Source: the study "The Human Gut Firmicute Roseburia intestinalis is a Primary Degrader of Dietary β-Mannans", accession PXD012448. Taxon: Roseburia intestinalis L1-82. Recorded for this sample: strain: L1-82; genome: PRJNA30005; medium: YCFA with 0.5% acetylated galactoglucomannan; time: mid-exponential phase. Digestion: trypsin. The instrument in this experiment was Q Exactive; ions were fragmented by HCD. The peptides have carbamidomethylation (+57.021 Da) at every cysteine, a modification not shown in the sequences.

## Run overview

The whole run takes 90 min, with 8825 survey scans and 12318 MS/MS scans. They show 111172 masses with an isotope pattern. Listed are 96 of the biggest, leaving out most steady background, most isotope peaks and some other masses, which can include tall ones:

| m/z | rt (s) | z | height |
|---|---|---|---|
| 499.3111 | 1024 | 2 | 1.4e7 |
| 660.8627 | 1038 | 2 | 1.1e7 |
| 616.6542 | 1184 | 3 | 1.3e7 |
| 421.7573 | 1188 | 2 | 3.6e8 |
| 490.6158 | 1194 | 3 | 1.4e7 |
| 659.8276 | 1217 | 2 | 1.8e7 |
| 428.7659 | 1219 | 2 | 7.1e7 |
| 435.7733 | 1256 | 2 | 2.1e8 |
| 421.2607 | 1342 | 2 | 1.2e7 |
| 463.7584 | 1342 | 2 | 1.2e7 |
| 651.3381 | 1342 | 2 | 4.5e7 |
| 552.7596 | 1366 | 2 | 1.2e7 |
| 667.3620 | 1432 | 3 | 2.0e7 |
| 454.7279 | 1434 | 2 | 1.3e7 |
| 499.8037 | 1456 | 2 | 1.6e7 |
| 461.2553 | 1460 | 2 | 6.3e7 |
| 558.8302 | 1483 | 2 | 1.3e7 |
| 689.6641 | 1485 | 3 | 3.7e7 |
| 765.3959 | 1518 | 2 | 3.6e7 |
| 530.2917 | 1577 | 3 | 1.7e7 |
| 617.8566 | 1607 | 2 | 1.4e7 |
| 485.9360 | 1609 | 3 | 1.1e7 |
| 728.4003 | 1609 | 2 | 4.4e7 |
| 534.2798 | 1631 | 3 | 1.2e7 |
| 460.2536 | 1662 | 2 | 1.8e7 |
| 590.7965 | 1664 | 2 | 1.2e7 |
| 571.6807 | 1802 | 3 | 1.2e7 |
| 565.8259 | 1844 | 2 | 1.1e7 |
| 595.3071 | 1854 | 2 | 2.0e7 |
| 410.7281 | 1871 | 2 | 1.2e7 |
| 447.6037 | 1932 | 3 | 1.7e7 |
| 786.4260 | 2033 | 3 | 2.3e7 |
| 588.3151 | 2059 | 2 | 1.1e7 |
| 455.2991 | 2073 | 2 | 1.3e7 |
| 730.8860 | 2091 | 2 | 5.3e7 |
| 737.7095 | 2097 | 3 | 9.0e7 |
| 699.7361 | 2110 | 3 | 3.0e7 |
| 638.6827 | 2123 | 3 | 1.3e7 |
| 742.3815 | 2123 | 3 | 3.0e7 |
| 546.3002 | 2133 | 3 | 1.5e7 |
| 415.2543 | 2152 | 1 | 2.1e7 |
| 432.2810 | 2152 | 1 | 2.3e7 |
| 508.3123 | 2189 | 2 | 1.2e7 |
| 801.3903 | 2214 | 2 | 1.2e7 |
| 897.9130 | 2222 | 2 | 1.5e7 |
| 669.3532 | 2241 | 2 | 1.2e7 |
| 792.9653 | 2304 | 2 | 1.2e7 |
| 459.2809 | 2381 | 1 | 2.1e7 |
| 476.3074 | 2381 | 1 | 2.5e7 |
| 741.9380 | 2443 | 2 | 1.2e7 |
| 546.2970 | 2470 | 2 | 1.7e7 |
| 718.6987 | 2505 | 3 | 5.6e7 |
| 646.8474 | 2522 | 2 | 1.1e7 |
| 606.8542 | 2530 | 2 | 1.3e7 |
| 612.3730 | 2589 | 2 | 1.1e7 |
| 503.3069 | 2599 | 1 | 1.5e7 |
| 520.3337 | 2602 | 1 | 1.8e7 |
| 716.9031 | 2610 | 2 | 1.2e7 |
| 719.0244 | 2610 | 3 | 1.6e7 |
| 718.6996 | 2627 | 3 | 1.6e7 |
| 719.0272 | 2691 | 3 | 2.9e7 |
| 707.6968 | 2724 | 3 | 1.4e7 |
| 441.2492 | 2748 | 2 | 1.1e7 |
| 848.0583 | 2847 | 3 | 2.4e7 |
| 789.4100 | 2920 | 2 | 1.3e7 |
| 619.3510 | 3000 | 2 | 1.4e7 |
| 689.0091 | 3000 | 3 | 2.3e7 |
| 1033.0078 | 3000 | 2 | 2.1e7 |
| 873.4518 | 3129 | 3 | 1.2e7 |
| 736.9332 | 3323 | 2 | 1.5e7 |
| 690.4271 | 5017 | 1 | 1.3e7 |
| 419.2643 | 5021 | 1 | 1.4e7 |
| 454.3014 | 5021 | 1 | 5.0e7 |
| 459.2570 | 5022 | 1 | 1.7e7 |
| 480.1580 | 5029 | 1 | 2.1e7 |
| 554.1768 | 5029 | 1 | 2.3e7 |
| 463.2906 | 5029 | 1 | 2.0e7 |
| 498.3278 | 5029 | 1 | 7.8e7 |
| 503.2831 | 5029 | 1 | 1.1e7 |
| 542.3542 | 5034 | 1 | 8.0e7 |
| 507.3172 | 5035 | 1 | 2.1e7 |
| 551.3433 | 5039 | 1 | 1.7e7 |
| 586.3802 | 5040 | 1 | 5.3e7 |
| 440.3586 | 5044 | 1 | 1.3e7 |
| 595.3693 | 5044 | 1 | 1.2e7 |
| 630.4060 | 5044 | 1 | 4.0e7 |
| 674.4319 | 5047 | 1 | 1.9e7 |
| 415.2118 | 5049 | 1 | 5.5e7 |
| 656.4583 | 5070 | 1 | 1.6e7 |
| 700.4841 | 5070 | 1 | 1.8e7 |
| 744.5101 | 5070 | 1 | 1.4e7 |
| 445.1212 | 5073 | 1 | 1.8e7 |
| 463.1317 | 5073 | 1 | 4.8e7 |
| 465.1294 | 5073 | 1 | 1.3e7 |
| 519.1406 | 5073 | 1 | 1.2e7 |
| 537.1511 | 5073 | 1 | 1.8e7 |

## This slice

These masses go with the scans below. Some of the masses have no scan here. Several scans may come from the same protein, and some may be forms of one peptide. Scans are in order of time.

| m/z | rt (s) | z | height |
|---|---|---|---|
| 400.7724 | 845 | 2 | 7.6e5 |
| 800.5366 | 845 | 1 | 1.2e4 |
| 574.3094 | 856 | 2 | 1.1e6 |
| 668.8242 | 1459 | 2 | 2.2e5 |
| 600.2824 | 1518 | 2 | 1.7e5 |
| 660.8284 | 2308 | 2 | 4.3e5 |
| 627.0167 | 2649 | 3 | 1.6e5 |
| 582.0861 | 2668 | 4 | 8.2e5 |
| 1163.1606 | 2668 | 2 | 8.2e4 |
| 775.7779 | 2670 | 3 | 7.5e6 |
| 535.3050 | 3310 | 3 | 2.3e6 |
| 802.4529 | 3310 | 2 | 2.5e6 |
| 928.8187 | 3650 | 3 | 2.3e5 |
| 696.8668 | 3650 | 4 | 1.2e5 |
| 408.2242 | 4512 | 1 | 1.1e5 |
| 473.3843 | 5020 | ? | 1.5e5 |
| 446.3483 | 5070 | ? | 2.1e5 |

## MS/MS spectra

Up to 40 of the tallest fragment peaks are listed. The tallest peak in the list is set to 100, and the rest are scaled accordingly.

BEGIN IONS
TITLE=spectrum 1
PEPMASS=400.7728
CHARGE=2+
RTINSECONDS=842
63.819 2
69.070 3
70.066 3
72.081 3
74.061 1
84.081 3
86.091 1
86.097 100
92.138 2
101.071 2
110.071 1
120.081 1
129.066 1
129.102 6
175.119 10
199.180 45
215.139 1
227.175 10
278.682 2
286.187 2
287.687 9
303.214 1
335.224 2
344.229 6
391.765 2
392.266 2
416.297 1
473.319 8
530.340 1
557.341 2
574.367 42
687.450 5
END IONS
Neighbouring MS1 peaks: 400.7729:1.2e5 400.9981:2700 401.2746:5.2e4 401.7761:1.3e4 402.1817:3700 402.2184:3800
Assignments: 175.119 y1+, 303.214 y2+, 416.297 y3+, 473.319 y4+, 574.367 y5+, 287.687 y5++, 687.450 y6+, 344.229 y6++, 227.175 b2+, 286.187 y2-NH3+, 557.341 y5-NH3+, 278.682 y5-H2O++, 335.224 y6-H2O++, 199.180 a2+, 391.765 precursor-H2O++, 215.139 internal-IT, 74.061 Imm-T, 84.081 Imm-K-NH3, 86.097 Imm-L/I, 392.266 precursor-H2O++ isotope
Best candidate: IITGLKR
Assignment confidence: 0.99
Also possible: none in contention
Protein: Small ribosomal subunit protein uS8 (rpsH, C7GCZ1)

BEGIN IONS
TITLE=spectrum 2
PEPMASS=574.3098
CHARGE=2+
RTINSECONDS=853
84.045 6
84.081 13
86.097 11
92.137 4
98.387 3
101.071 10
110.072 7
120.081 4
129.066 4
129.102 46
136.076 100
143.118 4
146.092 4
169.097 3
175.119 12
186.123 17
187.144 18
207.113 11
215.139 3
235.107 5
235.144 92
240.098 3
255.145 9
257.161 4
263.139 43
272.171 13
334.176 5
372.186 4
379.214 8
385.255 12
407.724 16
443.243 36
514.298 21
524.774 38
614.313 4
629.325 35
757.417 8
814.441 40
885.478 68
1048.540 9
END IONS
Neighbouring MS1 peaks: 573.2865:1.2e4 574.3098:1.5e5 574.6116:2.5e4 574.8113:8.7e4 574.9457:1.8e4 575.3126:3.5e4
Assignments: 175.119 y1+, 272.171 y2+, 385.255 y3+, 514.298 y4+, 629.325 y5+, 757.417 y6+, 379.214 y6++, 814.441 y7+, 407.724 y7++, 885.478 y8+, 443.243 y8++, 1048.540 y9+, 524.774 y9++, 263.139 b2+, 334.176 b3+, 255.145 y2-NH3+, 235.144 a2+, 101.071 internal-AG-CO, 129.066 internal-AG, 186.123 internal-GK, 207.113 internal-YA-CO, 235.107 internal-YA, 257.161 internal-AGK, 372.186 internal-AGKD, 84.045 Imm-E-H2O, 84.081 Imm-K-NH3, 86.097 Imm-L/I, 136.076 Imm-Y
Best candidate: VYAGKDELPR
Assignment confidence: 0.99
Also possible: none in contention
Protein: Small ribosomal subunit protein uS8 (rpsH, C7GCZ1)

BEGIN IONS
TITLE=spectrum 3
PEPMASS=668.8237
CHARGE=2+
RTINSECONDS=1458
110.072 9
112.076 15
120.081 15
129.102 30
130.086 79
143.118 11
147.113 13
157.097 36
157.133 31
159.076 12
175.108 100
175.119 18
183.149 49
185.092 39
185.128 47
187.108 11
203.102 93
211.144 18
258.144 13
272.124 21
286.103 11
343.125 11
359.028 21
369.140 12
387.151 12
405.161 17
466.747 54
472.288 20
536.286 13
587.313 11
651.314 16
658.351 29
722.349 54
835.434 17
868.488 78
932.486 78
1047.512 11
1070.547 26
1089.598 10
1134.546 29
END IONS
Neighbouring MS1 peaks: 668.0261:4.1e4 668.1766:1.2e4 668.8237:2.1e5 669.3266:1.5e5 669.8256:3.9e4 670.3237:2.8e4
Assignments: 175.119 y1+, 536.286 y4+, 651.314 y5+, 722.349 y6+, 835.434 y7+, 932.486 y8+, 466.747 y8++, 1047.512 y9+, 1134.546 y10+, 203.102 b2+, 405.161 b4+, 472.288 y4-CH4SO+, 587.313 y5-CH4SO+, 658.351 y6-CH4SO+, 868.488 y8-CH4SO+, 1070.547 y10-CH4SO+, 185.092 b2-H2O+, 272.124 b3-H2O+, 387.151 b4-H2O+, 175.108 a2+, 157.133 internal-IA-CO, 183.149 internal-PI-CO, 185.128 internal-IA, 211.144 internal-PI
Best candidate: TTSDPIADM(ox)LTR
Assignment confidence: 0.99
Also possible: none in contention
Protein: Small ribosomal subunit protein uS8 (rpsH, C7GCZ1)

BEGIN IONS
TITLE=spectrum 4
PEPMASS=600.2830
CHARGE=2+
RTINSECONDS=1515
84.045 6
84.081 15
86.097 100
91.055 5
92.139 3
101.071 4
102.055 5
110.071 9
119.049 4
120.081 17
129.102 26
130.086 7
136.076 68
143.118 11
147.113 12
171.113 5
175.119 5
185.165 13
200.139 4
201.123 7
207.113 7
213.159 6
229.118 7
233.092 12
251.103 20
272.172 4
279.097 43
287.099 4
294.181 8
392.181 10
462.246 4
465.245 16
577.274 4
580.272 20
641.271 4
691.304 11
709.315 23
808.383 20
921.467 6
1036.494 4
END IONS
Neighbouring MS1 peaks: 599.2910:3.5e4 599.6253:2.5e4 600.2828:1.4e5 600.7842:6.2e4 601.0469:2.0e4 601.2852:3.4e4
Assignments: 147.113 y1+, 294.181 y2+, 465.245 y4+, 580.272 y5+, 709.315 y6+, 808.383 y7+, 921.467 y8+, 1036.494 y9+, 279.097 b2+, 392.181 b3+, 129.102 y1-H2O+, 130.086 y1-NH3+, 691.304 y6-H2O+, 251.103 a2+, 185.165 internal-IV-CO, 201.123 internal-DI-CO, 213.159 internal-IV, 229.118 internal-DI, 287.099 internal-DGN, 84.045 Imm-E-H2O, 84.081 Imm-K-NH3, 86.097 Imm-L/I, 102.055 Imm-E, 120.081 Imm-F, 136.076 Imm-Y
Best candidate: YDIVEDGNFK
Assignment confidence: 0.99
Also possible: none in contention
Protein: Small ribosomal subunit protein uS8 (rpsH, C7GCZ1)

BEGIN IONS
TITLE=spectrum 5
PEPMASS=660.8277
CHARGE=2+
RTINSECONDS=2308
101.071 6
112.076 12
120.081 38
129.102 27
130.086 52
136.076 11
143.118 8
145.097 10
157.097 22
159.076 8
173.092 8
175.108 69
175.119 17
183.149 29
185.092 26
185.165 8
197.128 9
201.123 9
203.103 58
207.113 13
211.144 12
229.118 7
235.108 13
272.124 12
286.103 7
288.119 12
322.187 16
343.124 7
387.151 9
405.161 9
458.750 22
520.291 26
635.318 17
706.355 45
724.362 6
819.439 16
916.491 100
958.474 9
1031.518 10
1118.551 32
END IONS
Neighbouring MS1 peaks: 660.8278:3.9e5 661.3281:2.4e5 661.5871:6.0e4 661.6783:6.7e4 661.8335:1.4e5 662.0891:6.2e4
Against scan 3, this peptide measures about 15.99 Da lighter. The peaks in common include scan 3's b2+, b4+ and y1+. Shifted by that mass: scan 3's y4+ to 520.291, y5+ to 635.318, y6+ to 706.355, y7+ to 819.439, y8+ to 916.491.
Assignments: 175.119 y1+, 520.291 y4+, 635.318 y5+, 706.355 y6+, 819.439 y7+, 916.491 y8+, 458.750 y8++, 1031.518 y9+, 1118.551 y10+, 203.103 b2+, 405.161 b4+, 185.092 b2-H2O+, 272.124 b3-H2O+, 387.151 b4-H2O+, 175.108 a2+, 183.149 internal-PI-CO, 211.144 internal-PI
Best candidate: TTSDPIADMLTR
Assignment confidence: 0.99
Also possible: none in contention
Protein: Small ribosomal subunit protein uS8 (rpsH, C7GCZ1)

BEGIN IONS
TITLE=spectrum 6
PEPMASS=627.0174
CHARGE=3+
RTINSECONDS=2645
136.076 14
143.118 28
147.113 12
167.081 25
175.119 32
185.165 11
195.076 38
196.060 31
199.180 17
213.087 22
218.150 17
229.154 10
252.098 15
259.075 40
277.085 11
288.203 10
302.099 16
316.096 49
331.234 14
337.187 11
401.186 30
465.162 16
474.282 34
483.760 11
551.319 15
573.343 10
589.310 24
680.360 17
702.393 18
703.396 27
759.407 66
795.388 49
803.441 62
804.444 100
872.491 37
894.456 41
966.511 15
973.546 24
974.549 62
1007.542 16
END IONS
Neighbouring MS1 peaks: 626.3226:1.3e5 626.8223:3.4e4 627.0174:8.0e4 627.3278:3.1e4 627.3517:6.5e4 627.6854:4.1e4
Assignments: 147.113 y1+, 218.150 y2+, 331.234 y3+, 551.319 y5+, 680.360 y6+, 795.388 y7+, 894.456 y8+, 1007.542 y9+, 573.343 b5+, 759.407 b7+, 872.491 b8+, 302.099 internal-DEG, 465.162 internal-DEGY, 136.076 Imm-Y
Best candidate: M(ox)KIAIADILVDEGYIAK
Assignment confidence: 0.99
Also possible: none in contention
Protein: Small ribosomal subunit protein uS8 (rpsH, C7GCZ1)

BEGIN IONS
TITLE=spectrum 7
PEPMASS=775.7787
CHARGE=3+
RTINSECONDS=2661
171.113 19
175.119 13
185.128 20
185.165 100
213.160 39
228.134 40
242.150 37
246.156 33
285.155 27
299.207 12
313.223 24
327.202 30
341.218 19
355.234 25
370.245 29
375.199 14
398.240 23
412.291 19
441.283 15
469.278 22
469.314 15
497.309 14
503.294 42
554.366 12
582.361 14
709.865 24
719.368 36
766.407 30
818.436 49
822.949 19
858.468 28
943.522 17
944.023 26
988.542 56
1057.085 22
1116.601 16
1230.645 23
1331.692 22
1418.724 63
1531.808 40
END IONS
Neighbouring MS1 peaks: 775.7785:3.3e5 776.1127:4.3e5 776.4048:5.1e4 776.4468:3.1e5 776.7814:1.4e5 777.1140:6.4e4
Assignments: 175.119 y1+, 246.156 y2+, 375.199 y3+, 503.294 y4+, 719.368 y6+, 818.436 y7+, 988.542 y9+, 1116.601 y10+, 1230.645 y11+, 1331.692 y12+, 1418.724 y13+, 709.865 y13++, 1531.808 y14+, 766.407 y14++, 822.949 y15++, 858.468 y16++, 943.522 y18++, 1057.085 y21++, 213.160 b2+, 327.202 b4+, 497.309 b6+, 185.165 a2+, 299.207 a4+, 469.314 a6+, 171.113 internal-LG, 185.128 internal-IA, 228.134 internal-LGG, 242.150 internal-GIA, 285.155 internal-GGLG, 341.218 internal-LGGL, 355.234 internal-LGIA, 398.240 internal-QGIV, 944.023 y18++ isotope
Best candidate: VLGGLGIAILSTNQGIVTDKEAR
Assignment confidence: 0.99
Also possible: none in contention
Protein: Small ribosomal subunit protein uS8 (rpsH, C7GCZ1)

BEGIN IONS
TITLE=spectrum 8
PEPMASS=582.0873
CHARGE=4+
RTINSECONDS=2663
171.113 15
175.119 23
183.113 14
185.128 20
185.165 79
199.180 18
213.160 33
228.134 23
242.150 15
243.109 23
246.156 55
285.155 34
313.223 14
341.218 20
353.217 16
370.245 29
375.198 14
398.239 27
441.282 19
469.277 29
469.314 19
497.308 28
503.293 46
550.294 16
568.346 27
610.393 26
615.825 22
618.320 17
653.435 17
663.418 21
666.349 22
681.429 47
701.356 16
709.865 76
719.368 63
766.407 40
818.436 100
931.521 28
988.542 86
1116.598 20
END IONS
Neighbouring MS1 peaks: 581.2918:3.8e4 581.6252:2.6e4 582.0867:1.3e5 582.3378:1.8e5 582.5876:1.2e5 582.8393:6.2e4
The same neutral mass as scan 7, at another charge and at about the same time. Recurring here: that scan's y3+, y4+, y6+, y7+, y9+, y10+, y13++ and y14++.
Assignments: 175.119 y1+, 246.156 y2+, 375.198 y3+, 503.293 y4+, 618.320 y5+, 719.368 y6+, 818.436 y7+, 931.521 y8+, 988.542 y9+, 1116.598 y10+, 615.825 y11++, 666.349 y12++, 709.865 y13++, 766.407 y14++, 213.160 b2+, 497.308 b6+, 610.393 b7+, 681.429 b8+, 701.356 y6-H2O+, 550.294 y10-NH3++, 663.418 b8-H2O+, 185.165 a2+, 469.314 a6+, 653.435 a8+, 171.113 internal-LG, 185.128 internal-IA, 228.134 internal-LGG, 242.150 internal-GIA, 243.109 internal-NQ, 285.155 internal-GGLG, 341.218 internal-LGGL, 398.239 internal-QGIV
Best candidate: VLGGLGIAILSTNQGIVTDKEAR
Assignment confidence: 0.99
Also possible: none in contention
Protein: Small ribosomal subunit protein uS8 (rpsH, C7GCZ1)

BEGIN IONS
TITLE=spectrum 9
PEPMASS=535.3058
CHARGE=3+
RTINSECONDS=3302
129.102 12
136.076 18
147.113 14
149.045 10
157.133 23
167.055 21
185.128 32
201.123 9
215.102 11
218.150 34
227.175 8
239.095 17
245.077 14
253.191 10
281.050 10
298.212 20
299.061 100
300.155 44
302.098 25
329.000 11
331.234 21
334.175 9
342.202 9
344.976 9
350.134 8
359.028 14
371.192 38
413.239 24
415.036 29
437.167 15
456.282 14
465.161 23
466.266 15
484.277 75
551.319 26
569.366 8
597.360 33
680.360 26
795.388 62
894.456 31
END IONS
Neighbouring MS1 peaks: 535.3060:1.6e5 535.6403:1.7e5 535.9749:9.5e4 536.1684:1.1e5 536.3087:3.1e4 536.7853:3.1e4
Relative to scan 6, the neutral mass is about 275.13 Da lighter. Recurring here: that scan's y1+, y2+, y3+, y5+, y6+, y7+ and y8+. Shifted by that mass: scan 6's b5+ to 298.212 (b3+ here), b7+ to 484.277 (b5+ here), b8+ to 597.360 (b6+ here).
Assignments: 147.113 y1+, 218.150 y2+, 331.234 y3+, 551.319 y5+, 680.360 y6+, 795.388 y7+, 894.456 y8+, 185.128 b2+, 298.212 b3+, 484.277 b5+, 597.360 b6+, 129.102 y1-H2O+, 201.123 y2-NH3+, 466.266 b5-H2O+, 157.133 a2+, 456.282 a5+, 569.366 a6+, 215.102 internal-VD, 227.175 internal-IL, 245.077 internal-DE, 300.155 internal-IAD, 302.098 internal-DEG, 334.175 internal-GYI, 342.202 internal-DIL, 350.134 internal-EGY, 371.192 internal-AIAD, 413.239 internal-IADI, 465.161 internal-DEGY, 136.076 Imm-Y
Best candidate: IAIADILVDEGYIAK
Assignment confidence: 0.99
Also possible: none in contention
Protein: Small ribosomal subunit protein uS8 (rpsH, C7GCZ1)

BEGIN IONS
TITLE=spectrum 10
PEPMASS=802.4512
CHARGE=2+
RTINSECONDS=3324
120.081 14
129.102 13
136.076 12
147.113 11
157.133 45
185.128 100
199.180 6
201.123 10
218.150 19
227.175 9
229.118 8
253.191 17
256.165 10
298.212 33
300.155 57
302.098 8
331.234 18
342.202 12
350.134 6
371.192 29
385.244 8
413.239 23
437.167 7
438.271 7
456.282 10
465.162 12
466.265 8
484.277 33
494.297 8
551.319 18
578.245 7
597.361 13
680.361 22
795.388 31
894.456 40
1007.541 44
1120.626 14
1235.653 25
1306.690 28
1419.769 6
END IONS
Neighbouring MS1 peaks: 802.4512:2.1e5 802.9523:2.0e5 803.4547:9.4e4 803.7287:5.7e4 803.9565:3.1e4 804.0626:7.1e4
The same neutral mass as scan 9, at another charge and at about the same time. Recurring here: scan 9's b6+, y1+, y2+, y3+, y5+, y6+, y7+ and y8+.
Assignments: 147.113 y1+, 218.150 y2+, 331.234 y3+, 494.297 y4+, 551.319 y5+, 680.361 y6+, 795.388 y7+, 894.456 y8+, 1007.541 y9+, 1120.626 y10+, 1235.653 y11+, 1306.690 y12+, 1419.769 y13+, 185.128 b2+, 298.212 b3+, 484.277 b5+, 597.361 b6+, 129.102 y1-H2O+, 201.123 y2-NH3+, 466.265 b5-H2O+, 157.133 a2+, 456.282 a5+, 199.180 internal-IL-CO, 227.175 internal-IL, 229.118 internal-DI, 256.165 internal-AIA, 300.155 internal-IAD, 302.098 internal-DEG, 342.202 internal-DIL, 350.134 internal-EGY, 371.192 internal-AIAD, 413.239 internal-IADI, 465.162 internal-DEGY, 136.076 Imm-Y
Best candidate: IAIADILVDEGYIAK
Assignment confidence: 0.99
Also possible: none in contention
Protein: Small ribosomal subunit protein uS8 (rpsH, C7GCZ1)

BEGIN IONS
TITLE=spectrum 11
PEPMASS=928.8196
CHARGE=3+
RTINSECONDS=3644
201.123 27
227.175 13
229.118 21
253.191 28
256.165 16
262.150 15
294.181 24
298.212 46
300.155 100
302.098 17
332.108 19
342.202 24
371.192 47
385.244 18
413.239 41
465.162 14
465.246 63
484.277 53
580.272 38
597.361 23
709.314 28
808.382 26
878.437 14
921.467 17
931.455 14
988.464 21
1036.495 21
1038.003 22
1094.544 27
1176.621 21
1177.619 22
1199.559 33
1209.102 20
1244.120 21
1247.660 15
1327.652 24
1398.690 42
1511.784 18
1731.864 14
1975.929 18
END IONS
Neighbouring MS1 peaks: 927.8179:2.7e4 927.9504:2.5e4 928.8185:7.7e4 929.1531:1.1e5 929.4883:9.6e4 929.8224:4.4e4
Against scan 9, the neutral mass is about 1180.54 Da heavier. Shared peaks include that scan's b3+, b5+ and b6+. Shifted by that mass: that scan's y1+ to 1327.652 (y11+ here), y2+ to 1398.690 (y12+ here), y3+ to 1511.784 (y13+ here), y5+ to 1731.864 (y15+ here), y7+ to 1975.929 (y17+ here).
Assignments: 294.181 y2+, 465.246 y4+, 580.272 y5+, 709.314 y6+, 808.382 y7+, 921.467 y8+, 1036.495 y9+, 1199.559 y10+, 1327.652 y11+, 1398.690 y12+, 1511.784 y13+, 1731.864 y15+, 1975.929 y17+, 988.464 y17++, 1038.003 y18++, 1094.544 y19++, 1244.120 y22++, 298.212 b3+, 484.277 b5+, 597.361 b6+, 201.123 internal-DI-CO, 227.175 internal-IL, 229.118 internal-DI, 256.165 internal-AIA, 300.155 internal-IAD, 302.098 internal-DEG, 342.202 internal-DIL, 371.192 internal-AIAD, 413.239 internal-IADI, 465.162 internal-DEGY
Best candidate: IAIADILVDEGYIAKYDIVEDGNFK
Assignment confidence: 0.98
Also possible: none in contention
Protein: Small ribosomal subunit protein uS8 (rpsH, C7GCZ1)

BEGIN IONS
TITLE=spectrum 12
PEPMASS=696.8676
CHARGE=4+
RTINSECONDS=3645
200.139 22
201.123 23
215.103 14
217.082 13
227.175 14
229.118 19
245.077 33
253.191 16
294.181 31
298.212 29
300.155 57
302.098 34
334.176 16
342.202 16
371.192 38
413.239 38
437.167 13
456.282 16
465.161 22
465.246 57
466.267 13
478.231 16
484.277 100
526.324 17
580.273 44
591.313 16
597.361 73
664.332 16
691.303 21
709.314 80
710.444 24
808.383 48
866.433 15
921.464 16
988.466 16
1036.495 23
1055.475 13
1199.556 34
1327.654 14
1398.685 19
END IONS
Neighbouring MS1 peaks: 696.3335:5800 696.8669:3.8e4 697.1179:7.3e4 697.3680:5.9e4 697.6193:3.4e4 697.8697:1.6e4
The same neutral mass as scan 11, in a different charge state and at about the same time. Recurring here: scan 11's y6+, y7+, y8+, y9+, y10+, y11+, y12+ and y17++.
Assignments: 294.181 y2+, 465.246 y4+, 580.273 y5+, 709.314 y6+, 808.383 y7+, 921.464 y8+, 1036.495 y9+, 1199.556 y10+, 1327.654 y11+, 664.332 y11++, 1398.685 y12+, 866.433 y15++, 988.466 y17++, 298.212 b3+, 484.277 b5+, 597.361 b6+, 710.444 b7+, 691.303 y6-H2O+, 466.267 b5-H2O+, 456.282 a5+, 200.139 internal-AK, 201.123 internal-DI-CO, 215.103 internal-VD, 217.082 internal-DE-CO, 227.175 internal-IL, 229.118 internal-DI, 245.077 internal-DE, 300.155 internal-IAD, 302.098 internal-DEG, 334.176 internal-GYI, 342.202 internal-DIL, 371.192 internal-AIAD, 413.239 internal-IADI, 465.161 internal-DEGY, 478.231 internal-AKYD
Best candidate: IAIADILVDEGYIAKYDIVEDGNFK
Assignment confidence: 0.98
Also possible: none in contention
Protein: Small ribosomal subunit protein uS8 (rpsH, C7GCZ1)

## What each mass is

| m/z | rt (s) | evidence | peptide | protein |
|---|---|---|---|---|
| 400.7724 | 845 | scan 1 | IITGLKR | rpsH |
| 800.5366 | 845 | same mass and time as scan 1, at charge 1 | IITGLKR | rpsH |
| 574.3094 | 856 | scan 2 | VYAGKDELPR | rpsH |
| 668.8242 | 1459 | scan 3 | TTSDPIADM(ox)LTR | rpsH |
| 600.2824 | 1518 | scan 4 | YDIVEDGNFK | rpsH |
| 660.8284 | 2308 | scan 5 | TTSDPIADMLTR | rpsH |
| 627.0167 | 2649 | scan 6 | M(ox)KIAIADILVDEGYIAK | rpsH |
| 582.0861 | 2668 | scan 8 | VLGGLGIAILSTNQGIVTDKEAR | rpsH |
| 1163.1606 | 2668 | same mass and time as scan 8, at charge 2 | VLGGLGIAILSTNQGIVTDKEAR | rpsH |
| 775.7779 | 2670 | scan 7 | VLGGLGIAILSTNQGIVTDKEAR | rpsH |
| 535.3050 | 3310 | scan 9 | IAIADILVDEGYIAK | rpsH |
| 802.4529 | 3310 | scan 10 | IAIADILVDEGYIAK | rpsH |
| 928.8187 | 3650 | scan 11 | IAIADILVDEGYIAKYDIVEDGNFK | rpsH |
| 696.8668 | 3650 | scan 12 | IAIADILVDEGYIAKYDIVEDGNFK | rpsH |
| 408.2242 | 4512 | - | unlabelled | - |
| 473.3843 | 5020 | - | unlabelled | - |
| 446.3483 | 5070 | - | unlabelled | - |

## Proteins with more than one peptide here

- Scans 1, 2, 3, 4, 5, 6, 7, 8, 9, 10, 11 and 12: 8 peptides of Small ribosomal subunit protein uS8 (rpsH, C7GCZ1). These scans cover residues 2-13, 32-58, 74-80 and 88-120 of its 133 residues.